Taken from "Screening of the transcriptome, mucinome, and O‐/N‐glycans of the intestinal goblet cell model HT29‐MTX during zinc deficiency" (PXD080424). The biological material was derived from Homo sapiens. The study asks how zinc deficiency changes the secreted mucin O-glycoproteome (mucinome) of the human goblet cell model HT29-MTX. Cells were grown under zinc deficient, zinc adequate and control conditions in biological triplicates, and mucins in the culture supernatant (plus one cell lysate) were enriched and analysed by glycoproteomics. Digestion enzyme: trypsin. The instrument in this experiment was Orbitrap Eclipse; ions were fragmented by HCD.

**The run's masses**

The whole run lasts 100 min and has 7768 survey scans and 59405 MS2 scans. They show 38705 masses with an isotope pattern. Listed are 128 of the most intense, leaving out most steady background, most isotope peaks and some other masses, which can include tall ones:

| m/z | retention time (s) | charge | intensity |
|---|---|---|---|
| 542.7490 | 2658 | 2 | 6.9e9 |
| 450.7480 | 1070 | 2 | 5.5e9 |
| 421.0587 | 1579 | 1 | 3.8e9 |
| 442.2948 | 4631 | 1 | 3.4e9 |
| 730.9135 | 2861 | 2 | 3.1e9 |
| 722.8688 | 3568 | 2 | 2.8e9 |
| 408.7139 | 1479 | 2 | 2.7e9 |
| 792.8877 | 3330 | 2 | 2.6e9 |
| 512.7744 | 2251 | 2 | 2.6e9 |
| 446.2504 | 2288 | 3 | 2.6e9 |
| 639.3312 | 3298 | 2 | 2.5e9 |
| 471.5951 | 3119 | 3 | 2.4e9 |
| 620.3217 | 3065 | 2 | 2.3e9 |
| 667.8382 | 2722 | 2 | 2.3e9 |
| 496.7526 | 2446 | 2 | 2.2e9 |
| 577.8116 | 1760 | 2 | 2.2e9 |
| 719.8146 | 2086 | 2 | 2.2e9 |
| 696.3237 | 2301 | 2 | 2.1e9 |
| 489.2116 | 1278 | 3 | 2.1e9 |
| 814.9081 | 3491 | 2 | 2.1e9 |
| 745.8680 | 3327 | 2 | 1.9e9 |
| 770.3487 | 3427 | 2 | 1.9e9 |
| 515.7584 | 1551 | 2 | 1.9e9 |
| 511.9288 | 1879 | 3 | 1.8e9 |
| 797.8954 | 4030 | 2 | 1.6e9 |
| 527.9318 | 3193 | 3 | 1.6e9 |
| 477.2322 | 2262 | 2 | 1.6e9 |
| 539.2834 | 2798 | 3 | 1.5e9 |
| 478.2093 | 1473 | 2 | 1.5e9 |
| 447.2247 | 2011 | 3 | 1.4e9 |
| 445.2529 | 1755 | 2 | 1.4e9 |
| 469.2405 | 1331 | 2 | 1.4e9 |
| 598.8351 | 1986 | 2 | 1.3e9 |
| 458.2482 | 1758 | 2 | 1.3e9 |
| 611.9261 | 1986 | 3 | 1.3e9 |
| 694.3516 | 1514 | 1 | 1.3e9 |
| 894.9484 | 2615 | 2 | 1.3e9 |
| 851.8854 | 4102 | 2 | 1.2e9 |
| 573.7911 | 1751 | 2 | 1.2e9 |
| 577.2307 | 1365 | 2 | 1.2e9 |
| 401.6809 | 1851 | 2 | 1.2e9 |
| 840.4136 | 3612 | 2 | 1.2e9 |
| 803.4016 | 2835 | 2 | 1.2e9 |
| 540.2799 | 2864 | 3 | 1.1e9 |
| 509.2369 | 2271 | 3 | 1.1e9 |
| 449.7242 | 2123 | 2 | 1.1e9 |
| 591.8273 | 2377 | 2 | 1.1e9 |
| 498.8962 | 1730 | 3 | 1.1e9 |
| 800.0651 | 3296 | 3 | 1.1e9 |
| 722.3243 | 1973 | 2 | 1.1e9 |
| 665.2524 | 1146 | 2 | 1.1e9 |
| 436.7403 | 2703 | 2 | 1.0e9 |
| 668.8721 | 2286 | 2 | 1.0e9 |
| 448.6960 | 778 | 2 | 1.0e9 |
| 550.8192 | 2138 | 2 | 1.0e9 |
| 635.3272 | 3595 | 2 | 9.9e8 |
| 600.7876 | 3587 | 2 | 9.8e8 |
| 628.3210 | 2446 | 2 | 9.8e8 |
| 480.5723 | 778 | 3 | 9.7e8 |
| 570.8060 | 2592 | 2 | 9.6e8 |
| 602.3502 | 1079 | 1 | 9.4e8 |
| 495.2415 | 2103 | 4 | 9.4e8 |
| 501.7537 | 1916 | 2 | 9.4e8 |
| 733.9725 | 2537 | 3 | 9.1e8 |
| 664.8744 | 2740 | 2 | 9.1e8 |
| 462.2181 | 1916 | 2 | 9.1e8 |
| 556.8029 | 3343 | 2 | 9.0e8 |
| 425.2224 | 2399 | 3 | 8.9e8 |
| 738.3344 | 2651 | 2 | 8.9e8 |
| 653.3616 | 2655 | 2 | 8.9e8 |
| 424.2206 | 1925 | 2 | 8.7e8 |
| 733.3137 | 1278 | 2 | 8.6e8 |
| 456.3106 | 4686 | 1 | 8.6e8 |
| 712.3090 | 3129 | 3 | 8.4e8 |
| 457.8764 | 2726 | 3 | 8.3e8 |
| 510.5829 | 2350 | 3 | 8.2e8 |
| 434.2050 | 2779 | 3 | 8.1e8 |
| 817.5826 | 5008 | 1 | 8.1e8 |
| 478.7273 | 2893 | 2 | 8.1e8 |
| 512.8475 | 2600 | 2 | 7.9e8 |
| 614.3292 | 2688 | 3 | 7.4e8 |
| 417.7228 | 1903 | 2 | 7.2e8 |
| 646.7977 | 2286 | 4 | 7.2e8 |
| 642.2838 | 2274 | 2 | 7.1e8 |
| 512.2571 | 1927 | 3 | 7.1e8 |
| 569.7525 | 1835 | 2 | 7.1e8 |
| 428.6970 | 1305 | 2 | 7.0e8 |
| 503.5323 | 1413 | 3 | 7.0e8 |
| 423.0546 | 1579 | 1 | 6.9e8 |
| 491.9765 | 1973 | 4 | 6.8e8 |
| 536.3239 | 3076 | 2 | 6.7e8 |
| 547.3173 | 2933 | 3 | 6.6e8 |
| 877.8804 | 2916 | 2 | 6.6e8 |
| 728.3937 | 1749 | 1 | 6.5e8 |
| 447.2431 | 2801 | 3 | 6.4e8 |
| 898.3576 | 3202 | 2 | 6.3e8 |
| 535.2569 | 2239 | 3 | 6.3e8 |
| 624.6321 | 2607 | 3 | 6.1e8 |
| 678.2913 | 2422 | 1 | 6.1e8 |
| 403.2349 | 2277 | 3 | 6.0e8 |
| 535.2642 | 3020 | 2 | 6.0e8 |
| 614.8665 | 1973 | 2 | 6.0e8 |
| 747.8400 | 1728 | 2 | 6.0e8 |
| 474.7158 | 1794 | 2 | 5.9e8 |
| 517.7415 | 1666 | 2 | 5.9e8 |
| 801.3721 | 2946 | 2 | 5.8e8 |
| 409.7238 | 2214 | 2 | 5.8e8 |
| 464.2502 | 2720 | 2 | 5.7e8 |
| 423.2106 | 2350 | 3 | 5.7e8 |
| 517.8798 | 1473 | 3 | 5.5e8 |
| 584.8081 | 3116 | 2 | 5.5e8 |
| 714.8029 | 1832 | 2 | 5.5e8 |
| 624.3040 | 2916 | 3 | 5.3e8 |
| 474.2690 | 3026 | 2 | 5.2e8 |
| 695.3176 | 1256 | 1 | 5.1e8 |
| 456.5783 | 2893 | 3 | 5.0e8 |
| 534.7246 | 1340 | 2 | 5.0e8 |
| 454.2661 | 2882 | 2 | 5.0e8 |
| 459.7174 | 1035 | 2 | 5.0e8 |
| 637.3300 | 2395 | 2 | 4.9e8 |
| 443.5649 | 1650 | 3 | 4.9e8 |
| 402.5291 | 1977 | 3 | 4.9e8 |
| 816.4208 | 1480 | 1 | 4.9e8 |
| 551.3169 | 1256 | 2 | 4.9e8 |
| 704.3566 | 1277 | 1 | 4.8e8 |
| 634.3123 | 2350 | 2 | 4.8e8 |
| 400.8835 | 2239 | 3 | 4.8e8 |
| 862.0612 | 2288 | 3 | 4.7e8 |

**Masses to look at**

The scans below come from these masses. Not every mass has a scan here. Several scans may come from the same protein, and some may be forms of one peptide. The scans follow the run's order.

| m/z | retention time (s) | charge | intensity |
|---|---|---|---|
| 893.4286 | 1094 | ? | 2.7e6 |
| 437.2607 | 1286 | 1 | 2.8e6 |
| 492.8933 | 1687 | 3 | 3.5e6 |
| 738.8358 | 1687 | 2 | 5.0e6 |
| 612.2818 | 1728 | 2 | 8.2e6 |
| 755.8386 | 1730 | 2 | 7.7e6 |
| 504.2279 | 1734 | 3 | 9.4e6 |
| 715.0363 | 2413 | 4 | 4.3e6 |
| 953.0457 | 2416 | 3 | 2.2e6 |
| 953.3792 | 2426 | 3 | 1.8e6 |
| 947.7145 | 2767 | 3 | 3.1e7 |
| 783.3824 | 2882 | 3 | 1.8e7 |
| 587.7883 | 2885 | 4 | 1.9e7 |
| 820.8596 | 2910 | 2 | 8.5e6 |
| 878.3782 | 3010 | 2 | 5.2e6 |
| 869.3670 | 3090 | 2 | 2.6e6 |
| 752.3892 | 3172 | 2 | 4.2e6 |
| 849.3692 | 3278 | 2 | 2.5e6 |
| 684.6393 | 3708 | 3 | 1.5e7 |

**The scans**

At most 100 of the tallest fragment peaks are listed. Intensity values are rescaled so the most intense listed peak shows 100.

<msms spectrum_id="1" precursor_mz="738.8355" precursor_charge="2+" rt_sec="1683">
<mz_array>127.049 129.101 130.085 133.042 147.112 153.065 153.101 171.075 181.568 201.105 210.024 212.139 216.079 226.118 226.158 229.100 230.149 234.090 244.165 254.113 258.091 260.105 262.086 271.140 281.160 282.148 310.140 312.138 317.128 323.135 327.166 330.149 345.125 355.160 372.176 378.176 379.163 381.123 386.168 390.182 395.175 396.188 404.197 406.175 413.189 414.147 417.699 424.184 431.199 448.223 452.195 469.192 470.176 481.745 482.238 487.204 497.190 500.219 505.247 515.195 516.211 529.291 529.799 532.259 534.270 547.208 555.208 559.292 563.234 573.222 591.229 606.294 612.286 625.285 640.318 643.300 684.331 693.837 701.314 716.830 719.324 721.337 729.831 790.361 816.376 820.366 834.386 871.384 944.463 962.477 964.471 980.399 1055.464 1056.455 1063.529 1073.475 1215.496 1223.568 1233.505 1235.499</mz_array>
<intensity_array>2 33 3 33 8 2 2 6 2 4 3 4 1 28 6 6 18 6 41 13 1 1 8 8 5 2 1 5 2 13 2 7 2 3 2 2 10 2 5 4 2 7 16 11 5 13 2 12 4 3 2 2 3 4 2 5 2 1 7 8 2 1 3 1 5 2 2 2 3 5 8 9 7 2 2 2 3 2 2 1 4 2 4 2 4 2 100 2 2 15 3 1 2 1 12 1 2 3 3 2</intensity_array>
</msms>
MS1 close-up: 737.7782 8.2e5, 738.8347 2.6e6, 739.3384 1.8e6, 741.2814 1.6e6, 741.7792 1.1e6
What each peak is:
m/z 147.112: y1 +K
m/z 244.165: y2 +P
m/z 404.197: y3 +C(+57.02)
m/z 505.247: y4 +T
m/z 606.294: y5 +T
m/z 834.386: y7 +PM
m/z 417.699: y7++
m/z 962.477: y8 +K
m/z 481.745: y8++
m/z 1063.529: y9 +T
m/z 532.259: y9++
m/z 1223.568: y10 +C(+57.02)
m/z 612.286: y10++
m/z 254.113: b3 +D(-18.01)GV
m/z 414.147: b4 +C(+57.02)
m/z 515.195: b5 +T
m/z 871.384: b8 +KPM
m/z 1073.475: b10 +TT
m/z 1233.505: b11 +C(+57.02)
m/z 129.101: y1-H2O
m/z 130.085: y1-NH3
m/z 226.158: y2-H2O
m/z 719.324: y6-H2O
m/z 816.376: y7-H2O
m/z 944.463: y8-H2O
m/z 497.190: b5-H2O
m/z 625.285: b6-H2O
m/z 1055.464: b10-H2O
m/z 1056.455: b10-NH3
m/z 1215.496: b11-H2O
m/z 127.049: a2
m/z 226.118: a3
m/z 729.831: precursor-H2O++
m/z 201.105: PM-CO internal
m/z 212.139: TK-H2O internal
m/z 229.100: PM internal
m/z 230.149: TK internal
m/z 234.090: C(+57.02)T-CO internal
m/z 258.091: C(+57.02)P internal
m/z 260.105: VC(+57.02) internal
m/z 262.086: C(+57.02)T internal
m/z 312.138: PMT-H2O internal
m/z 317.128: GVC(+57.02) internal
m/z 330.149: PMT internal
m/z 390.182: C(+57.02)TK internal
m/z 431.199: PMTT internal
m/z 591.229: PMTTC(+57.02) internal
m/z 133.042: immonium C(cam)
Interpretation: D(-18.01)GVC(+57.02)TKPMTTC(+57.02)PK 0.85
Source protein: Mucin-5AC (MUC5AC, P98088)

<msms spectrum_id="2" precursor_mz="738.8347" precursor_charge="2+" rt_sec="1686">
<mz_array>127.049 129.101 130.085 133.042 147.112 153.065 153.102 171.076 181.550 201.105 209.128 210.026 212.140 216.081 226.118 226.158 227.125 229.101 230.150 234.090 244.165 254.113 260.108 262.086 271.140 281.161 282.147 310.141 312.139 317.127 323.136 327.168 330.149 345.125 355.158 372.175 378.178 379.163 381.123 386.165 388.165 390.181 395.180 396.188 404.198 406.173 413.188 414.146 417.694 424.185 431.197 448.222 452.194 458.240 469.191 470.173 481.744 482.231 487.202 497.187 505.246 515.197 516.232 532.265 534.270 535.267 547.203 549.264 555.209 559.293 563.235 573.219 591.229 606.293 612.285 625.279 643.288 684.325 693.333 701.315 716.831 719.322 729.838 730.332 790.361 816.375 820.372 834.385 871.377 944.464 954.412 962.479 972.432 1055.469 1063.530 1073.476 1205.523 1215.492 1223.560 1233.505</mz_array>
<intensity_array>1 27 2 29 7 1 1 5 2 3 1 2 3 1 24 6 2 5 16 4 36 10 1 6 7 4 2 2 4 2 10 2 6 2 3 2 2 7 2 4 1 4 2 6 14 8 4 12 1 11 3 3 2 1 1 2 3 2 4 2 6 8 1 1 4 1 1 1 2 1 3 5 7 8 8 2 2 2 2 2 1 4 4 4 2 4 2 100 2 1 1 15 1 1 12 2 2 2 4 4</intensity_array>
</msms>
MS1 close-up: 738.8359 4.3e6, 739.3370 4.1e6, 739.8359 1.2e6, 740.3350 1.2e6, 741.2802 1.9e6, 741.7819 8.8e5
The same precursor as scan 1 and at about the same time. Recurring here: scan 1's y7, y7++, y8, y8++, y9, y9++, y10 and y10++.
What each peak is:
m/z 147.112: y1 +K
m/z 244.165: y2 +P
m/z 404.198: y3 +C(+57.02)
m/z 505.246: y4 +T
m/z 606.293: y5 +T
m/z 834.385: y7 +PM
m/z 417.694: y7++
m/z 962.479: y8 +K
m/z 481.744: y8++
m/z 1063.530: y9 +T
m/z 532.265: y9++
m/z 1223.560: y10 +C(+57.02)
m/z 612.285: y10++
m/z 254.113: b3 +D(-18.01)GV
m/z 414.146: b4 +C(+57.02)
m/z 515.197: b5 +T
m/z 643.288: b6 +K
m/z 871.377: b8 +PM
m/z 972.432: b9 +T
m/z 1073.476: b10 +T
m/z 1233.505: b11 +C(+57.02)
m/z 129.101: y1-H2O
m/z 130.085: y1-NH3
m/z 719.322: y6-H2O
m/z 816.375: y7-H2O
m/z 944.464: y8-H2O
m/z 497.187: b5-H2O
m/z 625.279: b6-H2O
m/z 954.412: b9-H2O
m/z 1055.469: b10-H2O
m/z 1215.492: b11-H2O
m/z 127.049: a2
m/z 226.118: a3
m/z 729.838: precursor-H2O++
m/z 730.332: precursor-NH3++
m/z 201.105: PM-CO internal
m/z 212.140: TK-H2O internal
m/z 229.101: PM internal
m/z 230.150: TK internal
m/z 234.090: C(+57.02)T-CO internal
m/z 260.108: VC(+57.02) internal
m/z 262.086: C(+57.02)T internal
m/z 312.139: PMT-H2O internal
m/z 317.127: GVC(+57.02) internal
m/z 330.149: PMT internal
m/z 390.181: C(+57.02)TK internal
m/z 431.197: PMTT internal
m/z 458.240: TKPM internal
m/z 591.229: PMTTC(+57.02) internal
m/z 133.042: immonium C(cam)
Interpretation: D(-18.01)GVC(+57.02)TKPMTTC(+57.02)PK 0.85
Source protein: Mucin-5AC (MUC5AC, P98088)

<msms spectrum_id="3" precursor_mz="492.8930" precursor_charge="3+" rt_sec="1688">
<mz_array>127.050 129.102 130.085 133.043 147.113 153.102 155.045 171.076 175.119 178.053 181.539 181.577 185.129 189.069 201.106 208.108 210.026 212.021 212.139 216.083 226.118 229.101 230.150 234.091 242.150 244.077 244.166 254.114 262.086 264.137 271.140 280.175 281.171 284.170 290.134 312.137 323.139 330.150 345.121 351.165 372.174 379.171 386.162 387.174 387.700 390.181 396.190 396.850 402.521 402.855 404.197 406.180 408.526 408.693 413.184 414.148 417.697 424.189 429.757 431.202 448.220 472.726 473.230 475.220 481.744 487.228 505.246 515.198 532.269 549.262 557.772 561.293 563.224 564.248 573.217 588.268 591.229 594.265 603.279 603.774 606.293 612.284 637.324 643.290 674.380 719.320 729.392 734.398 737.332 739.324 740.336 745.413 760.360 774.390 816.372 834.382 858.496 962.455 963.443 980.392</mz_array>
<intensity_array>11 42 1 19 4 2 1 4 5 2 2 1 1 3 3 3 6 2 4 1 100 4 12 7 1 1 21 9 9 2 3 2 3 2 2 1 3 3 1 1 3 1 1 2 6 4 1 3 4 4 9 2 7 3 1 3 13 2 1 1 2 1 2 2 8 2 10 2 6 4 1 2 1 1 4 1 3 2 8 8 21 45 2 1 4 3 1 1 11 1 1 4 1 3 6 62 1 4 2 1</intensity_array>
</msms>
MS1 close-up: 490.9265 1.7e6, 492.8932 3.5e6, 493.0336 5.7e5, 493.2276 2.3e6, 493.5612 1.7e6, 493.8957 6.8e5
The same neutral mass as scan 1, at another charge and at about the same time. The peaks in common include scan 1's y3, y4, y5, y7, y7++, y8++, y9++ and y10++.
What each peak is:
m/z 147.113: y1 +K
m/z 244.166: y2 +P
m/z 404.197: y3 +C(+57.02)
m/z 505.246: y4 +T
m/z 606.293: y5 +T
m/z 737.332: y6 +M
m/z 834.382: y7 +P
m/z 417.697: y7++
m/z 481.744: y8++ +K
m/z 532.269: y9++ +T
m/z 612.284: y10++ +C(+57.02)
m/z 408.526: y10+++
m/z 155.045: b2 +D(-18.01)G
m/z 254.114: b3 +V
m/z 414.148: b4 +C(+57.02)
m/z 515.198: b5 +T
m/z 643.290: b6 +K
m/z 740.336: b7 +P
m/z 129.102: y1-H2O
m/z 130.085: y1-NH3
m/z 387.174: y3-NH3
m/z 719.320: y6-H2O
m/z 816.372: y7-H2O
m/z 408.693: y7-H2O++
m/z 473.230: y8-NH3++
m/z 603.279: y10-H2O++
m/z 603.774: y10-NH3++
m/z 127.050: a2
m/z 226.118: a3
m/z 201.106: PM-CO internal
m/z 212.139: TK-H2O internal
m/z 229.101: PM internal
m/z 230.150: TK internal
m/z 234.091: C(+57.02)T-CO internal
m/z 244.077: C(+57.02)T-H2O internal
m/z 262.086: C(+57.02)T internal
m/z 312.137: PMT-H2O internal
m/z 330.150: PMT internal
m/z 372.174: C(+57.02)TK-H2O internal
m/z 390.181: C(+57.02)TK internal
m/z 591.229: PMTTC(+57.02) internal
m/z 133.043: immonium C(cam)
Interpretation: D(-18.01)GVC(+57.02)TKPMTTC(+57.02)PK 0.85
Source protein: Mucin-5AC (MUC5AC, P98088)

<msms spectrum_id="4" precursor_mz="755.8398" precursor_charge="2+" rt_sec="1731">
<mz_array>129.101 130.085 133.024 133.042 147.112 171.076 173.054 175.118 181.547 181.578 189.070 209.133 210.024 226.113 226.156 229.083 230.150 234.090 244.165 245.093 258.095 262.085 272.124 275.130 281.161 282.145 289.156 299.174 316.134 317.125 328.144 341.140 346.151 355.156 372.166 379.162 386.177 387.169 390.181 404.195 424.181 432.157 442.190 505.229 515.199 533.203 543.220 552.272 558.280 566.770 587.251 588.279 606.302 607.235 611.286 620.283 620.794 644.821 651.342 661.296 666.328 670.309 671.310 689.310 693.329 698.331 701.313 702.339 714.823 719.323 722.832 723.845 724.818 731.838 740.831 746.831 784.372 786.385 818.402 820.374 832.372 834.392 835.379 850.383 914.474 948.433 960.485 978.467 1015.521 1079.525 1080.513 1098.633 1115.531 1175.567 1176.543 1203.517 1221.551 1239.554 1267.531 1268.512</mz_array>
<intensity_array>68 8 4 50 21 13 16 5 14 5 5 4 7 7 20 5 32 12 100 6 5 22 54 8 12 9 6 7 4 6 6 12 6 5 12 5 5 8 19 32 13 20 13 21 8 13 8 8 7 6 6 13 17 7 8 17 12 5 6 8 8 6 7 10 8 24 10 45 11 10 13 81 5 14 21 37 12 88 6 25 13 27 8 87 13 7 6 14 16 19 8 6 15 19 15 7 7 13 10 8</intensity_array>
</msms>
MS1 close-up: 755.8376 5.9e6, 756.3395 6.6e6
Against scan 3, the neutral mass is about 34.01 Da heavier. Recurring here: that scan's y1, y2, y3 and y5.
What each peak is:
m/z 147.112: y1 +K
m/z 244.165: y2 +P
m/z 404.195: y3 +C(+57.02)
m/z 606.302: y5 +TT
m/z 850.383: y7 +PM(+15.99)
m/z 978.467: y8 +K
m/z 1079.525: y9 +T
m/z 1239.554: y10 +C(+57.02)
m/z 620.283: y10++
m/z 698.331: y12++ +GV
m/z 173.054: b2 +DG
m/z 272.124: b3 +V
m/z 432.157: b4 +C(+57.02)
m/z 533.203: b5 +T
m/z 661.296: b6 +K
m/z 1267.531: b11
m/z 129.101: y1-H2O
m/z 130.085: y1-NH3
m/z 226.156: y2-H2O
m/z 387.169: y3-NH3
m/z 588.279: y5-H2O
m/z 786.385: y7-CH4SO
m/z 832.372: y7-H2O
m/z 914.474: y8-CH4SO
m/z 1015.521: y9-CH4SO
m/z 1221.551: y10-H2O
m/z 611.286: y10-H2O++
m/z 666.328: y12-CH4SO++
m/z 689.310: y12-H2O++
m/z 515.199: b5-H2O
m/z 1203.517: b11-CH4SO
m/z 723.845: precursor-CH4SO++
m/z 746.831: precursor-H2O++
m/z 317.125: GVC(+57.02) internal
m/z 390.181: C(+57.02)TK internal
m/z 133.042: immonium C(cam)
Interpretation: DGVC(+57.02)TKPM(+15.99)TTC(+57.02)PK 0.99
Source protein: Mucin-5AC (MUC5AC, P98088)

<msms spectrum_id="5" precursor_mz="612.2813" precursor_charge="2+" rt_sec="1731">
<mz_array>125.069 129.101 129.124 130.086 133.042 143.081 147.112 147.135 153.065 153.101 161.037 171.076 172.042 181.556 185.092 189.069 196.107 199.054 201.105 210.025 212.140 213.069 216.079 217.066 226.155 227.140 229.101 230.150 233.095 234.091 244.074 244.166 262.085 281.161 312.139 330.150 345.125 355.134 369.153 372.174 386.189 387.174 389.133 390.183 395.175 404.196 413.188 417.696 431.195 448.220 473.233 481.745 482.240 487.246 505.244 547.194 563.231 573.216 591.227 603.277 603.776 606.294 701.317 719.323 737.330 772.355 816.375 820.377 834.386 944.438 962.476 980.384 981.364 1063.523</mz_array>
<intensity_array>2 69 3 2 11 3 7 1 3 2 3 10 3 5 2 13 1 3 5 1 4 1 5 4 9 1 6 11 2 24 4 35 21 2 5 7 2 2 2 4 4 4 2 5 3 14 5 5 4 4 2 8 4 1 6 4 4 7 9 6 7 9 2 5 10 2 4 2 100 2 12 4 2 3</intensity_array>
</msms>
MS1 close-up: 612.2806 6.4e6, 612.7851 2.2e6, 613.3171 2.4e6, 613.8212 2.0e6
Against scan 2, the neutral mass is about 253.11 Da lighter. The peaks in common include that scan's y3, y4, y5, y7, y7++, y8, y8++ and y9. Shifted by that mass: that scan's b5 to 262.085 (b2 here), b6 to 390.183 (b3 here), b9 to 719.323 (b6 here), b10 to 820.377 (b7 here), b11 to 980.384 (b8 here).
What each peak is:
m/z 147.112: y1 +K
m/z 244.166: y2 +P
m/z 404.196: y3 +C(+57.02)
m/z 505.244: y4 +T
m/z 606.294: y5 +T
m/z 737.330: y6 +M
m/z 834.386: y7 +P
m/z 417.696: y7++
m/z 962.476: y8 +K
m/z 481.745: y8++
m/z 1063.523: y9 +T
m/z 262.085: b2 +C(+57.02)T
m/z 390.183: b3 +K
m/z 719.323: b6 +PMT
m/z 820.377: b7 +T
m/z 980.384: b8 +C(+57.02)
m/z 129.101: y1-H2O
m/z 130.086: y1-NH3
m/z 226.155: y2-H2O
m/z 227.140: y2-NH3
m/z 387.174: y3-NH3
m/z 816.375: y7-H2O
m/z 473.233: y8-NH3++
m/z 244.074: b2-H2O
m/z 372.174: b3-H2O
m/z 701.317: b6-H2O
m/z 133.042: a1
m/z 234.091: a2
m/z 603.277: precursor-H2O++
m/z 603.776: precursor-NH3++
m/z 201.105: PM-CO internal
m/z 212.140: TK-H2O internal
m/z 229.101: PM internal
m/z 230.150: TK internal
m/z 233.095: MT internal
m/z 312.139: PMT-H2O internal
m/z 330.150: PMT internal
m/z 431.195: PMTT internal
m/z 591.227: PMTTC(+57.02) internal
Interpretation: C(+57.02)TKPMTTC(+57.02)PK 0.99
Source protein: Mucin-5AC (MUC5AC, P98088)

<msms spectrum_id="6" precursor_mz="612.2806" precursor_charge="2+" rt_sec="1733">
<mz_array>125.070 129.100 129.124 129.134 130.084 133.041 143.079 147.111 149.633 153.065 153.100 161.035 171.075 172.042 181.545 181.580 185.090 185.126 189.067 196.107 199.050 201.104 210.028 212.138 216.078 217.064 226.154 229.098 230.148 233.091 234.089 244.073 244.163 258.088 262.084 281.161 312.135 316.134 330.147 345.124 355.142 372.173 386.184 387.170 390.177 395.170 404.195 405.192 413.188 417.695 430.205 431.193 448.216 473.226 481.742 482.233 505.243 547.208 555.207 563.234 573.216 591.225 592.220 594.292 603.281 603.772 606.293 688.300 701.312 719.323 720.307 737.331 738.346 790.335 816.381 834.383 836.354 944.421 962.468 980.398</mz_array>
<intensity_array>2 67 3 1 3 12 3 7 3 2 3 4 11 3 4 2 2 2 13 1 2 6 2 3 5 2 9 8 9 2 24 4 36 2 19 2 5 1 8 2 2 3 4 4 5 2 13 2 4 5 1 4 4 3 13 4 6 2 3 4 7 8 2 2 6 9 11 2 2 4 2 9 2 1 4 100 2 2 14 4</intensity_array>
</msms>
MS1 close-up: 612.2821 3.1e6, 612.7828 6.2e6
Same precursor as scan 5 and at about the same time. Shared peaks include that scan's y3, y4, y5, y6, y7, y7++, y8 and y8++.
What each peak is:
m/z 147.111: y1 +K
m/z 244.163: y2 +P
m/z 404.195: y3 +C(+57.02)
m/z 505.243: y4 +T
m/z 606.293: y5 +T
m/z 737.331: y6 +M
m/z 834.383: y7 +P
m/z 417.695: y7++
m/z 962.468: y8 +K
m/z 481.742: y8++
m/z 262.084: b2 +C(+57.02)T
m/z 390.177: b3 +K
m/z 719.323: b6 +PMT
m/z 980.398: b8 +TC(+57.02)
m/z 129.100: y1-H2O
m/z 130.084: y1-NH3
m/z 226.154: y2-H2O
m/z 386.184: y3-H2O
m/z 387.170: y3-NH3
m/z 720.307: y6-NH3
m/z 816.381: y7-H2O
m/z 473.226: y8-NH3++
m/z 244.073: b2-H2O
m/z 372.173: b3-H2O
m/z 701.312: b6-H2O
m/z 133.041: a1
m/z 234.089: a2
m/z 603.281: precursor-H2O++
m/z 603.772: precursor-NH3++
m/z 201.104: PM-CO internal
m/z 212.138: TK-H2O internal
m/z 229.098: PM internal
m/z 230.148: TK internal
m/z 258.088: C(+57.02)P internal
m/z 312.135: PMT-H2O internal
m/z 330.147: PMT internal
m/z 431.193: PMTT internal
m/z 591.225: PMTTC(+57.02) internal
Interpretation: C(+57.02)TKPMTTC(+57.02)PK 0.99
Source protein: Mucin-5AC (MUC5AC, P98088)

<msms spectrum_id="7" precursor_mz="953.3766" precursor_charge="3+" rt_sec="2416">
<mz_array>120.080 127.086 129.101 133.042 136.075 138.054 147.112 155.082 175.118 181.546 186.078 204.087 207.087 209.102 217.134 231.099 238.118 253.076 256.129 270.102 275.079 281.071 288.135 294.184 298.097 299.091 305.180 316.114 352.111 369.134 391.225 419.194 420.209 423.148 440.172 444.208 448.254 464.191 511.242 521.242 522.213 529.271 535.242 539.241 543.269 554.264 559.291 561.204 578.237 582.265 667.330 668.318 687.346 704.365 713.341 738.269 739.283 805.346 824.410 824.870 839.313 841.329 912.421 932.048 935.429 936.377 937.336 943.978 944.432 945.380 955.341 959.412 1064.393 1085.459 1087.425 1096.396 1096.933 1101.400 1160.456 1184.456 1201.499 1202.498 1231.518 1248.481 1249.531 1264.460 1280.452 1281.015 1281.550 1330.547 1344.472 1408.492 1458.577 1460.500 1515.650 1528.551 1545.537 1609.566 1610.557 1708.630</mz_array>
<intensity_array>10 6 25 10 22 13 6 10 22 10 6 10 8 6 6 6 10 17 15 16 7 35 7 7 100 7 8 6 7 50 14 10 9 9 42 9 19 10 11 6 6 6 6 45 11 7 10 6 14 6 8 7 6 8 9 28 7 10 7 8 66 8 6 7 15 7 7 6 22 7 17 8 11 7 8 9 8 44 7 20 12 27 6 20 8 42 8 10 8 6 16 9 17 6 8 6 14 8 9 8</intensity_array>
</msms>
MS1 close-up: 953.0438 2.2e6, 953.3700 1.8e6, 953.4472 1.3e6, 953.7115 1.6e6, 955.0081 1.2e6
What each peak is:
m/z 175.118: y1 +R
m/z 464.191: y3 +C(+57.02)E
m/z 578.237: y4 +N
m/z 738.269: y5 +C(+57.02)
m/z 839.313: y6 +T
m/z 1101.400: y8 +FD
m/z 1408.492: y10 +C(+57.02)M(+15.99)
m/z 1610.557: y12 +SN(+0.98)
m/z 1096.396: y17++
m/z 1160.456: y18++ +K
m/z 1281.015: y21++ +AAV
m/z 298.097: b2 +C(+57.02)H
m/z 369.134: b3 +A
m/z 440.172: b4 +A
m/z 539.241: b5 +V
m/z 667.330: b6 +K
m/z 543.269: b10++
m/z 668.318: b12++ +YS
m/z 561.204: y4-NH3
m/z 1184.456: y9-CH4SO
m/z 1344.472: y10-CH4SO
m/z 1064.393: y17-CH4SO++
m/z 133.042: a1
m/z 270.102: a2
m/z 511.242: a5
m/z 932.048: precursor-CH4SO+++
m/z 127.086: PG-CO internal
m/z 155.082: PG internal
m/z 209.102: HA internal
m/z 238.118: PGT-H2O internal
m/z 256.129: PGT internal
m/z 275.079: C(+57.02)N internal
m/z 419.194: PGTY internal
m/z 120.080: immonium F
m/z 136.075: immonium Y
Interpretation: C(+57.02)HAAVKPGTYYSN(+0.98)C(+57.02)M(+15.99)FDTC(+57.02)NC(+57.02)ER 0.90
Source protein: Mucin-5AC (MUC5AC, P98088)

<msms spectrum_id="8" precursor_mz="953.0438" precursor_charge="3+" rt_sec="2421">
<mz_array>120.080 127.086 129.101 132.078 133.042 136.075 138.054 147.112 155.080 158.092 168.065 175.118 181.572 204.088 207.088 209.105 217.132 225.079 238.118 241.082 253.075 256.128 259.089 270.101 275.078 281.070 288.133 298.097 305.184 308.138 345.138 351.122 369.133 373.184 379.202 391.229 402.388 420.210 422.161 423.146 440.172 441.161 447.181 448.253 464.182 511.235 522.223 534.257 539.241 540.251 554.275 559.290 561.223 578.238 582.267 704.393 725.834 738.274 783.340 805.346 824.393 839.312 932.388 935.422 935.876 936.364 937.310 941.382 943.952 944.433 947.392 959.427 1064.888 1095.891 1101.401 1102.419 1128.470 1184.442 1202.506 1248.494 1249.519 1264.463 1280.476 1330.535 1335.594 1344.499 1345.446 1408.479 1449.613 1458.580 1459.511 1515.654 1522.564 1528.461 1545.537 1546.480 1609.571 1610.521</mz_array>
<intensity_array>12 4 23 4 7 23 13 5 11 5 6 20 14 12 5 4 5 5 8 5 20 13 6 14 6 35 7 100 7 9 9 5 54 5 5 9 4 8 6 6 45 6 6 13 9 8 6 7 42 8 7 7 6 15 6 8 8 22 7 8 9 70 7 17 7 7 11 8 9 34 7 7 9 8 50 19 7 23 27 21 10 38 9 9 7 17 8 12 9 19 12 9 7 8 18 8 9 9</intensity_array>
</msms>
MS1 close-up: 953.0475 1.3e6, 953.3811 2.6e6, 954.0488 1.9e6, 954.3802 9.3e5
Relative to scan 7, this peptide measures about 1.00 Da lighter. Recurring here: that scan's b4, b5, y1, y4, y5, y6, y8 and y10. Shifted by that mass, divided by the ion's charge: that scan's y12 to 1609.571, y17++ to 1095.891.
What each peak is:
m/z 175.118: y1 +R
m/z 578.238: y4 +NC(+57.02)E
m/z 738.274: y5 +C(+57.02)
m/z 839.312: y6 +T
m/z 1101.401: y8 +FD
m/z 1408.479: y10 +C(+57.02)M(+15.99)
m/z 1609.571: y12 +SN
m/z 1095.891: y17++
m/z 298.097: b2 +C(+57.02)H
m/z 369.133: b3 +A
m/z 440.172: b4 +A
m/z 539.241: b5 +V
m/z 1335.594: b12
m/z 805.346: b14++ +NC(+57.02)
m/z 158.092: y1-NH3
m/z 937.310: y7-NH3
m/z 1184.442: y9-CH4SO
m/z 351.122: b3-H2O
m/z 422.161: b4-H2O
m/z 534.257: b10-H2O++
m/z 133.042: a1
m/z 270.101: a2
m/z 127.086: PG-CO internal
m/z 155.080: PG internal
m/z 209.105: HA internal
m/z 238.118: PGT-H2O internal
m/z 256.128: PGT internal
m/z 275.078: NC(+57.02) internal
m/z 120.080: immonium F
m/z 136.075: immonium Y
Interpretation: C(+57.02)HAAVKPGTYYSNC(+57.02)M(+15.99)FDTC(+57.02)NC(+57.02)ER 0.99
Source protein: Mucin-5AC (MUC5AC, P98088)

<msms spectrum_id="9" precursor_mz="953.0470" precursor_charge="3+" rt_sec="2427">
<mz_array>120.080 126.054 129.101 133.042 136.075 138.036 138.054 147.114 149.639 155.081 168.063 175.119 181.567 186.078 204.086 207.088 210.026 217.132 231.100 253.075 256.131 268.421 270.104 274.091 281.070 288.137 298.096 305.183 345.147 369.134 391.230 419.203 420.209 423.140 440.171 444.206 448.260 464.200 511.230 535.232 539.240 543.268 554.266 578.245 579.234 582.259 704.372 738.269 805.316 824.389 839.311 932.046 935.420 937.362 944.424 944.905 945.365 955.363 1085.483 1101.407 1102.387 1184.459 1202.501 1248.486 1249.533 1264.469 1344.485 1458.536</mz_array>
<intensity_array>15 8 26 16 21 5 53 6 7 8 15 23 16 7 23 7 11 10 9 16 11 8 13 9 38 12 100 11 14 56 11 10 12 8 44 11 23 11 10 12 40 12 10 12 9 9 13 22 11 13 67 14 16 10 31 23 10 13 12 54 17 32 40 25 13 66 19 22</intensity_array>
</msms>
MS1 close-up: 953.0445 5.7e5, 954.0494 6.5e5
The same precursor as scan 8 and at about the same time. The peaks in common include scan 8's b3, b4, b5, y1, y4, y5, y6 and y8.
What each peak is:
m/z 175.119: y1 +R
m/z 464.200: y3 +C(+57.02)E
m/z 578.245: y4 +N
m/z 738.269: y5 +C(+57.02)
m/z 839.311: y6 +T
m/z 1101.407: y8 +FD
m/z 298.096: b2 +C(+57.02)H
m/z 369.134: b3 +A
m/z 440.171: b4 +A
m/z 539.240: b5 +V
m/z 543.268: b10++
m/z 1344.485: y10-CH4SO
m/z 133.042: a1
m/z 270.104: a2
m/z 256.131: PGT internal
m/z 582.259: PGTYY internal
m/z 120.080: immonium F
m/z 136.075: immonium Y
Interpretation: C(+57.02)HAAVKPGTYYSNC(+57.02)M(+15.99)FDTC(+57.02)NC(+57.02)ER 0.98
Source protein: Mucin-5AC (MUC5AC, P98088)

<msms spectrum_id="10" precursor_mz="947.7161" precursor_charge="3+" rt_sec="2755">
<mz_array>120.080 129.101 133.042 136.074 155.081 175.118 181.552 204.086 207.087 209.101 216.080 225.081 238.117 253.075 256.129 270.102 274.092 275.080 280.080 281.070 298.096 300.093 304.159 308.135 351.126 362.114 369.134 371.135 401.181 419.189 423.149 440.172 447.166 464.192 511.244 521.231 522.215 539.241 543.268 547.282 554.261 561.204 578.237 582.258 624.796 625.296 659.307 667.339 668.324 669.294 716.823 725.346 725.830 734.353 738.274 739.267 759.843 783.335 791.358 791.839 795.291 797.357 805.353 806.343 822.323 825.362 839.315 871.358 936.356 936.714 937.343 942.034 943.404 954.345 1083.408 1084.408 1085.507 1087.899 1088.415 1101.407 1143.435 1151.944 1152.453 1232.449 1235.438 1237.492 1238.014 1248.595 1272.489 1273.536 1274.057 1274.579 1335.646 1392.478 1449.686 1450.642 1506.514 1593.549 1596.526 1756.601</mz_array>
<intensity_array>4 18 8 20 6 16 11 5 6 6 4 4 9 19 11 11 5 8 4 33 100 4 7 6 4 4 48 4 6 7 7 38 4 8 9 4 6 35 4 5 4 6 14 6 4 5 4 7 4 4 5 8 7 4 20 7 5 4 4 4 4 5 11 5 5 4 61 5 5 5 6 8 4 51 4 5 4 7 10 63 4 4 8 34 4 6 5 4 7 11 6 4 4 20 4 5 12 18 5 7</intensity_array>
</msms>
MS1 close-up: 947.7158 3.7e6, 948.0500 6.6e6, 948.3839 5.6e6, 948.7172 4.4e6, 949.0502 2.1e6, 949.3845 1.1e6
Compared with scan 8, the neutral mass is about 15.98 Da lighter. Recurring here: that scan's b4, b5, b14++, y1, y4, y5, y6 and y8. Shifted by that mass, divided by the ion's charge: that scan's y10 to 1392.478, y17++ to 1087.899.
What each peak is:
m/z 175.118: y1 +R
m/z 304.159: y2 +E
m/z 464.192: y3 +C(+57.02)
m/z 578.237: y4 +N
m/z 738.274: y5 +C(+57.02)
m/z 839.315: y6 +T
m/z 954.345: y7 +D
m/z 1101.407: y8 +F
m/z 1232.449: y9 +M
m/z 1392.478: y10 +C(+57.02)
m/z 1506.514: y11 +N
m/z 1593.549: y12 +S
m/z 1756.601: y13 +Y
m/z 1087.899: y17++
m/z 1151.944: y18++ +K
m/z 298.096: b2 +C(+57.02)H
m/z 369.134: b3 +A
m/z 440.172: b4 +A
m/z 539.241: b5 +V
m/z 667.339: b6 +K
m/z 1085.507: b10
m/z 543.268: b10++
m/z 1248.595: b11 +Y
m/z 624.796: b11++
m/z 668.324: b12++ +S
m/z 1449.686: b13 +N
m/z 725.346: b13++
m/z 805.353: b14++ +C(+57.02)
m/z 447.166: y3-NH3
m/z 561.204: y4-NH3
m/z 1083.408: y8-H2O
m/z 1143.435: y18-NH3++
m/z 351.126: b3-H2O
m/z 521.231: b5-H2O
m/z 659.307: b12-H2O++
m/z 716.823: b13-NH3++
m/z 133.042: a1
m/z 270.102: a2
m/z 511.244: a5
m/z 942.034: precursor-NH3+++
m/z 155.081: PG internal
m/z 238.117: PGT-H2O internal
m/z 256.129: PGT internal
m/z 275.080: NC(+57.02) internal
m/z 362.114: SNC(+57.02) internal
m/z 582.258: PGTYY internal
m/z 120.080: immonium F
m/z 136.074: immonium Y
m/z 625.296: b11++ isotope
m/z 1084.408: y8-H2O isotope
m/z 1152.453: y18++ isotope
Interpretation: C(+57.02)HAAVKPGTYYSNC(+57.02)MFDTC(+57.02)NC(+57.02)ER 0.99
Source protein: Mucin-5AC (MUC5AC, P98088)

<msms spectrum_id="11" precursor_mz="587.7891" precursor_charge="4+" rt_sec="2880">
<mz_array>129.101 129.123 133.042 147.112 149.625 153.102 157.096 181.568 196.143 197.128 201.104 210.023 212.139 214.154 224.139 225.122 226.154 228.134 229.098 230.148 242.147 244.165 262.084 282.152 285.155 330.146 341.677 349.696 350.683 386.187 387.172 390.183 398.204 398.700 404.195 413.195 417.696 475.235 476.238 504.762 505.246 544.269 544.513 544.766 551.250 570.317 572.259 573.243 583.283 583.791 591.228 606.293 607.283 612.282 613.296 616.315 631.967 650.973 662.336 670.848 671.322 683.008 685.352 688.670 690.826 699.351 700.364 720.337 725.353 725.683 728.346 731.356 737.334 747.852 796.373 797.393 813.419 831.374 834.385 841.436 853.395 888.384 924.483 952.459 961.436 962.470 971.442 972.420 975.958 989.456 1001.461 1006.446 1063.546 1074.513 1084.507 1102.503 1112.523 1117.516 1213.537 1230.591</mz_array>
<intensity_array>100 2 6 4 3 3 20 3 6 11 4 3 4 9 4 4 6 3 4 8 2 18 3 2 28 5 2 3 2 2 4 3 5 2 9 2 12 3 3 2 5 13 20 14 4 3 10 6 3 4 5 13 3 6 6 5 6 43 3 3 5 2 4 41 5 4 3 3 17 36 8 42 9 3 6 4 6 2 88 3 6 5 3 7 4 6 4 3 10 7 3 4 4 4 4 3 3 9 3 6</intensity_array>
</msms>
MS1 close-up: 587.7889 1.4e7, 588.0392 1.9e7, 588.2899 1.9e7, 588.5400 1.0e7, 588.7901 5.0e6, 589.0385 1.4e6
Against scan 5, this peptide measures about 1124.58 Da heavier. Recurring here: scan 5's y3, y4, y5, y6, y7, y7++, y8 and y9.
What each peak is:
m/z 147.112: y1 +K
m/z 244.165: y2 +P
m/z 404.195: y3 +C(+57.02)
m/z 505.246: y4 +T
m/z 606.293: y5 +T
m/z 737.334: y6 +M
m/z 834.385: y7 +P
m/z 417.696: y7++
m/z 962.470: y8 +K
m/z 1063.546: y9 +T
m/z 612.282: y10++ +C(+57.02)
m/z 747.852: y13++ +DGV
m/z 631.967: y16+++ +GWR
m/z 975.958: y17++ +G
m/z 650.973: y17+++
m/z 688.670: y18+++ +L
m/z 731.356: y19+++ +Q
m/z 157.096: b2 +GV
m/z 285.155: b3 +Q
m/z 226.154: y2-H2O
m/z 386.187: y3-H2O
m/z 387.172: y3-NH3
m/z 952.459: b9-NH3
m/z 476.238: b9-H2O++
m/z 504.762: b10-H2O++
m/z 797.393: b15-H2O++
m/z 129.101: a2
m/z 583.283: precursor-H2O++++
m/z 228.134: VQ internal
m/z 262.084: C(+57.02)T internal
m/z 330.146: PMT internal
m/z 390.183: C(+57.02)TK internal
m/z 591.228: PMTTC(+57.02) internal
m/z 133.042: immonium C(cam)
Interpretation: GVQLGGWRDGVC(+57.02)TKPMTTC(+57.02)PK 0.99
Source protein: Mucin-5AC (MUC5AC, P98088)

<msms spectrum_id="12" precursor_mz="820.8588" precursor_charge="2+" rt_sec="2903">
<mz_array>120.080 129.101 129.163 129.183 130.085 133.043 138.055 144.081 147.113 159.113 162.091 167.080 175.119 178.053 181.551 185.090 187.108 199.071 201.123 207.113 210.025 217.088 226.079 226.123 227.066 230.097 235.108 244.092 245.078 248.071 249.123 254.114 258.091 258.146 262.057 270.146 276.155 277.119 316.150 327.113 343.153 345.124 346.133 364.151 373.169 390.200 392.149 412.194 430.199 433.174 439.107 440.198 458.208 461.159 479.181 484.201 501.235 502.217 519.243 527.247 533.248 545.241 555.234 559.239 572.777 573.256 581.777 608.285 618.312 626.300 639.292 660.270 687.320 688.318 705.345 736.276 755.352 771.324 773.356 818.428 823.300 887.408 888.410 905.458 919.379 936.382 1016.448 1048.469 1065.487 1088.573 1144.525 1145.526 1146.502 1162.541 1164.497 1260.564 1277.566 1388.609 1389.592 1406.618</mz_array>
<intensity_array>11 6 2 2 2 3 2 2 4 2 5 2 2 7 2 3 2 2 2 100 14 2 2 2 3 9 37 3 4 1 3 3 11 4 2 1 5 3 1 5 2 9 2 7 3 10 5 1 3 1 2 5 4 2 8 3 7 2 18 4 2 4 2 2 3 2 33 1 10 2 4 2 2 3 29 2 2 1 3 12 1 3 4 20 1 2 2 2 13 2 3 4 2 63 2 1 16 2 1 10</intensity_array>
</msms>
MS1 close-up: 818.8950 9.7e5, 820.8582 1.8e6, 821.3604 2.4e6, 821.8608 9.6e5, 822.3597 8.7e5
What each peak is:
m/z 147.113: y1 +K
m/z 276.155: y2 +E
m/z 390.200: y3 +N
m/z 519.243: y4 +E
m/z 618.312: y5 +V
m/z 705.345: y6 +S
m/z 818.428: y7 +L
m/z 905.458: y8 +S
m/z 1065.487: y9 +C(+57.02)
m/z 533.248: y9++
m/z 1162.541: y10 +P
m/z 581.777: y10++
m/z 1277.566: y11 +D
m/z 639.292: y11++
m/z 1406.618: y12 +E
m/z 235.108: b2 +SF
m/z 364.151: b3 +E
m/z 479.181: b4 +D
m/z 823.300: b7 +PC(+57.02)S
m/z 936.382: b8 +L
m/z 129.101: y1-H2O
m/z 130.085: y1-NH3
m/z 258.146: y2-H2O
m/z 373.169: y3-NH3
m/z 501.235: y4-H2O
m/z 502.217: y4-NH3
m/z 687.320: y6-H2O
m/z 688.318: y6-NH3
m/z 1048.469: y9-NH3
m/z 1144.525: y10-H2O
m/z 1145.526: y10-NH3
m/z 572.777: y10-H2O++
m/z 573.256: y10-NH3++
m/z 1260.564: y11-NH3
m/z 1388.609: y12-H2O
m/z 1389.592: y12-NH3
m/z 346.133: b3-H2O
m/z 461.159: b4-H2O
m/z 207.113: a2
m/z 159.113: SV-CO internal
m/z 187.108: SV internal
m/z 201.123: SL internal
m/z 227.066: ED-H2O internal
m/z 230.097: PC(+57.02)-CO internal
m/z 244.092: EN internal
m/z 245.078: ED internal
m/z 248.071: C(+57.02)S internal
m/z 249.123: FE-CO internal
m/z 258.091: PC(+57.02) internal
m/z 277.119: FE internal
m/z 316.150: SVE internal
m/z 327.113: PC(+57.02)S-H2O internal
m/z 345.124: PC(+57.02)S internal
m/z 392.149: FED internal
m/z 458.208: PC(+57.02)SL internal
m/z 545.241: PC(+57.02)SLS internal
m/z 120.080: immonium F
m/z 133.043: immonium C(cam)
Interpretation: SFEDPC(+57.02)SLSVENEK 0.99
Source protein: Mucin-5AC (MUC5AC, P98088)

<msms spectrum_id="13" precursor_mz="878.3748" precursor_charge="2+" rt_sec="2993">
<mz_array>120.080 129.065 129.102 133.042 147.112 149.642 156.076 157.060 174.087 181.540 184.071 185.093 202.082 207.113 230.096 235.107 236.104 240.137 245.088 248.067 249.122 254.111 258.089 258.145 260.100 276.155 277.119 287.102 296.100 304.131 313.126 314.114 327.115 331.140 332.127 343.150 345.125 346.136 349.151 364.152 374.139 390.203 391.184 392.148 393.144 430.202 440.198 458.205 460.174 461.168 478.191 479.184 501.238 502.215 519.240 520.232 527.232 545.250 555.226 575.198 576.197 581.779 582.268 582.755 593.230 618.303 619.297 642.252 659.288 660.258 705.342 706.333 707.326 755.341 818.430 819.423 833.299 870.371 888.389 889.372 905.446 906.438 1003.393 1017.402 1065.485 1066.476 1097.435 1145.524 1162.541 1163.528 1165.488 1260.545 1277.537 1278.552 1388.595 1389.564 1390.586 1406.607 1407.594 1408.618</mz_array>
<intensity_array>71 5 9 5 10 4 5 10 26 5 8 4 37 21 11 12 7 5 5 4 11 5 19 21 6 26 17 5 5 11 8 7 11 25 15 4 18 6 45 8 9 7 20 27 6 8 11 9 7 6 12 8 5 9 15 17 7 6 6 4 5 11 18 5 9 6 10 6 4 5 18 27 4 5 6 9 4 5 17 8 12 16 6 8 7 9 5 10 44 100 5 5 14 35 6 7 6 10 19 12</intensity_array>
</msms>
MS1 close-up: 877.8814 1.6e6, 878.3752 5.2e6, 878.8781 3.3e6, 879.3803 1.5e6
What each peak is:
m/z 147.112: y1 +K
m/z 276.155: y2 +E
m/z 391.184: y3 +N(+0.98)
m/z 520.232: y4 +E
m/z 619.297: y5 +V
m/z 706.333: y6 +S
m/z 819.423: y7 +L
m/z 906.438: y8 +S
m/z 1066.476: y9 +C(+57.02)
m/z 1163.528: y10 +P
m/z 582.268: y10++
m/z 1278.552: y11 +D
m/z 1407.594: y12 +E
m/z 202.082: b2 +NS
m/z 349.151: b3 +F
m/z 478.191: b4 +E
m/z 593.230: b5 +D
m/z 129.102: y1-H2O
m/z 258.145: y2-H2O
m/z 502.215: y4-H2O
m/z 1145.524: y10-H2O
m/z 1260.545: y11-H2O
m/z 1389.564: y12-H2O
m/z 1390.586: y12-NH3
m/z 184.071: b2-H2O
m/z 331.140: b3-H2O
m/z 332.127: b3-NH3
m/z 460.174: b4-H2O
m/z 461.168: b4-NH3
m/z 576.197: b5-NH3
m/z 174.087: a2
m/z 207.113: SF-CO internal
m/z 230.096: PC(+57.02)-CO internal
m/z 235.107: SF internal
m/z 249.122: FE-CO internal
m/z 258.089: PC(+57.02) internal
m/z 277.119: FE internal
m/z 327.115: PC(+57.02)S-H2O internal
m/z 345.125: PC(+57.02)S internal
m/z 364.152: SFE internal
m/z 374.139: FED-H2O internal
m/z 392.148: FED internal
m/z 458.205: PC(+57.02)SL internal
m/z 120.080: immonium F
m/z 133.042: immonium C(cam)
Interpretation: NSFEDPC(+57.02)SLSVEN(+0.98)EK 0.95
Source protein: Mucin-5AC (MUC5AC, P98088)

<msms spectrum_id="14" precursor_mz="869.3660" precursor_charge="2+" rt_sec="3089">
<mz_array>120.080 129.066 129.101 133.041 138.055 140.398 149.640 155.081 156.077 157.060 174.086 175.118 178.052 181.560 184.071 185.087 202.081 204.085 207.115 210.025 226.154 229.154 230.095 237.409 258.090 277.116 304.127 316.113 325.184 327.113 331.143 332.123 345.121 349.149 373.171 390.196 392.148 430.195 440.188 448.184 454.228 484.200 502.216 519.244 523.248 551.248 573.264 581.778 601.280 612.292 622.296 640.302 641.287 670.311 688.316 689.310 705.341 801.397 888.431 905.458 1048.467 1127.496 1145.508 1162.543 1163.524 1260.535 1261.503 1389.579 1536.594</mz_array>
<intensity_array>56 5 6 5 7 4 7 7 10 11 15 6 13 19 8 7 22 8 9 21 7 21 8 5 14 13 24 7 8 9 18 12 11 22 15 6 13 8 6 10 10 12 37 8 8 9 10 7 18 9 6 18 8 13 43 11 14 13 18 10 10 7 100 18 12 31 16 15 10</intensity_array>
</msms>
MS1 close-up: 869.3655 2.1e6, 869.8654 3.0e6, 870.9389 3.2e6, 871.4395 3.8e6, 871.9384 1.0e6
What each peak is: none made
Interpretation: unidentified

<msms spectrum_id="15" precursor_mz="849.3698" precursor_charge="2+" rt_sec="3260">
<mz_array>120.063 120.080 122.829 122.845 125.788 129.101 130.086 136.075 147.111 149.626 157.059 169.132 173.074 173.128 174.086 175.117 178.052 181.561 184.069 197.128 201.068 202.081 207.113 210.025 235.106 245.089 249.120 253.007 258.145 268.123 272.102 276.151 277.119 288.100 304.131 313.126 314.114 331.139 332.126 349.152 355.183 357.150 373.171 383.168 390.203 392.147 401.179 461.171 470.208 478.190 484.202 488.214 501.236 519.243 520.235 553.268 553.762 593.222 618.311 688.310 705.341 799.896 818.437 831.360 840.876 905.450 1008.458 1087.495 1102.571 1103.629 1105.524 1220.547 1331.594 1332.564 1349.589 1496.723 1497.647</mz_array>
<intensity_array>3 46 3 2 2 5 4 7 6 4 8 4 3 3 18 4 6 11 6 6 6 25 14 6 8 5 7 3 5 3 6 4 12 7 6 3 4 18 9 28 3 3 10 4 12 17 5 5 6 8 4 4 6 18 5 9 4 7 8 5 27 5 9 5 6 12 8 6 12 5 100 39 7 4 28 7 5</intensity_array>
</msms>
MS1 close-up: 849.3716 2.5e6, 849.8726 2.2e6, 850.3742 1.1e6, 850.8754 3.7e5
Compared with scan 12, this peptide measures about 57.02 Da heavier. The peaks in common include scan 12's y1, y2, y3, y4, y5, y6, y7 and y8.
What each peak is:
m/z 147.111: y1 +K
m/z 276.151: y2 +E
m/z 390.203: y3 +N
m/z 519.243: y4 +E
m/z 618.311: y5 +V
m/z 705.341: y6 +S
m/z 818.437: y7 +L
m/z 905.450: y8 +S
m/z 1008.458: y9 +C
m/z 1105.524: y10 +P
m/z 553.268: y10++
m/z 1220.547: y11 +D
m/z 1349.589: y12 +E
m/z 202.081: b2 +NS
m/z 349.152: b3 +F
m/z 478.190: b4 +E
m/z 593.222: b5 +D
m/z 129.101: y1-H2O
m/z 130.086: y1-NH3
m/z 258.145: y2-H2O
m/z 373.171: y3-NH3
m/z 501.236: y4-H2O
m/z 688.310: y6-NH3
m/z 1087.495: y10-H2O
m/z 1331.594: y12-H2O
m/z 1332.564: y12-NH3
m/z 184.069: b2-H2O
m/z 331.139: b3-H2O
m/z 332.126: b3-NH3
m/z 461.171: b4-NH3
m/z 174.086: a2
m/z 173.074: PC-CO internal
m/z 201.068: PC internal
m/z 207.113: SF-CO internal
m/z 235.106: SF internal
m/z 277.119: FE internal
m/z 288.100: PCS internal
m/z 304.131: CSL internal
m/z 392.147: FED internal
m/z 488.214: PCSLS internal
m/z 120.080: immonium F
Interpretation: NSFEDPCSLSVENEK 0.99
Source protein: Mucin-5AC (MUC5AC, P98088)

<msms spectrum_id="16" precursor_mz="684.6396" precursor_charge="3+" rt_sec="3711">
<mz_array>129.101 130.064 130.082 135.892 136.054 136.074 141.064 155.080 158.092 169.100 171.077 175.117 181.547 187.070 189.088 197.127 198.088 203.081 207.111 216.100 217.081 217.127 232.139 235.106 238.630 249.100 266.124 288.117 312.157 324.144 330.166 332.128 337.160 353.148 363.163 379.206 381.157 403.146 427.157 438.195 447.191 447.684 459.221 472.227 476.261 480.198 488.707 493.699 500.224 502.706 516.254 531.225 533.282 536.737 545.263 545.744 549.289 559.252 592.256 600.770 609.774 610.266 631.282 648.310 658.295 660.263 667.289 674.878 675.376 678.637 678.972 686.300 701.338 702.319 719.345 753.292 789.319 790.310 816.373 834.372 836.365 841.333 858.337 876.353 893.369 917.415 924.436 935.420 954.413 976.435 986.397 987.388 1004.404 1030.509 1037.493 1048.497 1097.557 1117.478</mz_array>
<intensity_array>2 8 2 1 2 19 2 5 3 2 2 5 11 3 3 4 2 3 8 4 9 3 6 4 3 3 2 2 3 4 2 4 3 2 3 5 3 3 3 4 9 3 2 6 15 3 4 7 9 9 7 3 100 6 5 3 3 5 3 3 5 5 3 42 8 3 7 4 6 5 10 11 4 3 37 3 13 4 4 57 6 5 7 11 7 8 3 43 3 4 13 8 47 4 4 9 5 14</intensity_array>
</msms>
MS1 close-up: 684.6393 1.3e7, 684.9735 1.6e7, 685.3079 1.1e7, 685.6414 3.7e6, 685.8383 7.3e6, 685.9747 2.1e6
What each peak is:
m/z 175.117: y1 +R
m/z 232.139: y2 +G
m/z 379.206: y3 +F
m/z 476.261: y4 +P
m/z 238.630: y4++
m/z 533.282: y5 +G
m/z 648.310: y6 +D
m/z 719.345: y7 +A
m/z 834.372: y8 +D
m/z 935.420: y9 +T
m/z 1048.497: y10 +L
m/z 235.106: b2 +YA
m/z 363.163: b3 +Q
m/z 500.224: b4 +H
m/z 686.300: b5 +W
m/z 789.319: b6 +C
m/z 876.353: b7 +S
m/z 1004.404: b8 +Q
m/z 502.706: b8++
m/z 1117.478: b9 +L
m/z 559.252: b9++
m/z 609.774: b10++ +T
m/z 667.289: b11++ +D
m/z 158.092: y1-NH3
m/z 516.254: y5-NH3
m/z 631.282: y6-NH3
m/z 701.338: y7-H2O
m/z 702.319: y7-NH3
m/z 816.373: y8-H2O
m/z 917.415: y9-H2O
m/z 1030.509: y10-H2O
m/z 836.365: y15-H2O++
m/z 858.337: b7-H2O
m/z 986.397: b8-H2O
m/z 987.388: b8-NH3
m/z 493.699: b8-H2O++
m/z 600.770: b10-H2O++
m/z 207.111: a2
m/z 472.227: a4
m/z 678.637: precursor-H2O+++
m/z 678.972: precursor-NH3+++
m/z 155.080: GP internal
m/z 187.070: DA internal
m/z 189.088: TD-CO internal
m/z 217.081: TD internal
m/z 266.124: QH internal
m/z 288.117: TDA internal
m/z 312.157: LTD-H2O internal
m/z 324.144: HW internal
m/z 330.166: LTD internal
m/z 337.160: AQH internal
m/z 403.146: TDAD internal
m/z 427.157: HWC internal
m/z 136.074: immonium Y
Interpretation: YAQHWCSQLTDADGPFGR 0.99
Source protein: Mucin-5AC (MUC5AC, P98088)

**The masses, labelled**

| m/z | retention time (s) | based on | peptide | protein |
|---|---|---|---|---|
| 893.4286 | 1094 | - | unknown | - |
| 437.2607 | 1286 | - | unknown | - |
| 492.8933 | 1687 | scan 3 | D(-18.01)GVC(+57.02)TKPMTTC(+57.02)PK | MUC5AC |
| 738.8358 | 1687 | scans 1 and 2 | D(-18.01)GVC(+57.02)TKPMTTC(+57.02)PK | MUC5AC |
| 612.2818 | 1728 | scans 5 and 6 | C(+57.02)TKPMTTC(+57.02)PK | MUC5AC |
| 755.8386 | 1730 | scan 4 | DGVC(+57.02)TKPM(+15.99)TTC(+57.02)PK | MUC5AC |
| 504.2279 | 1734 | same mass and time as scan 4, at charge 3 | DGVC(+57.02)TKPM(+15.99)TTC(+57.02)PK | MUC5AC |
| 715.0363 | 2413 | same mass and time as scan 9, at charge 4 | C(+57.02)HAAVKPGTYYSNC(+57.02)M(+15.99)FDTC(+57.02)NC(+57.02)ER | MUC5AC |
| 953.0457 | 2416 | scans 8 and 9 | C(+57.02)HAAVKPGTYYSNC(+57.02)M(+15.99)FDTC(+57.02)NC(+57.02)ER | MUC5AC |
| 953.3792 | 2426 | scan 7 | C(+57.02)HAAVKPGTYYSN(+0.98)C(+57.02)M(+15.99)FDTC(+57.02)NC(+57.02)ER | MUC5AC |
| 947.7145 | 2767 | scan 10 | C(+57.02)HAAVKPGTYYSNC(+57.02)MFDTC(+57.02)NC(+57.02)ER | MUC5AC |
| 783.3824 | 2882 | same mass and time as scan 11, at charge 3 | GVQLGGWRDGVC(+57.02)TKPMTTC(+57.02)PK | MUC5AC |
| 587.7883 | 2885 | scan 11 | GVQLGGWRDGVC(+57.02)TKPMTTC(+57.02)PK | MUC5AC |
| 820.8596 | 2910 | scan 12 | SFEDPC(+57.02)SLSVENEK | MUC5AC |
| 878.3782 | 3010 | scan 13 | NSFEDPC(+57.02)SLSVEN(+0.98)EK | MUC5AC |
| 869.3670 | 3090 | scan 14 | unknown | - |
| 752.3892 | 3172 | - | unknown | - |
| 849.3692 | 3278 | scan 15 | NSFEDPCSLSVENEK | MUC5AC |
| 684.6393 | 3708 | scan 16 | YAQHWCSQLTDADGPFGR | MUC5AC |

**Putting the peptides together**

- Scans 1, 2, 3, 4, 5, 6, 7, 8, 9, 10, 11, 12, 13, 15 and 16: 7 peptides of Mucin-5AC (MUC5AC, P98088). These scans cover residues 611-666 and 686-706 of its 5654 residues.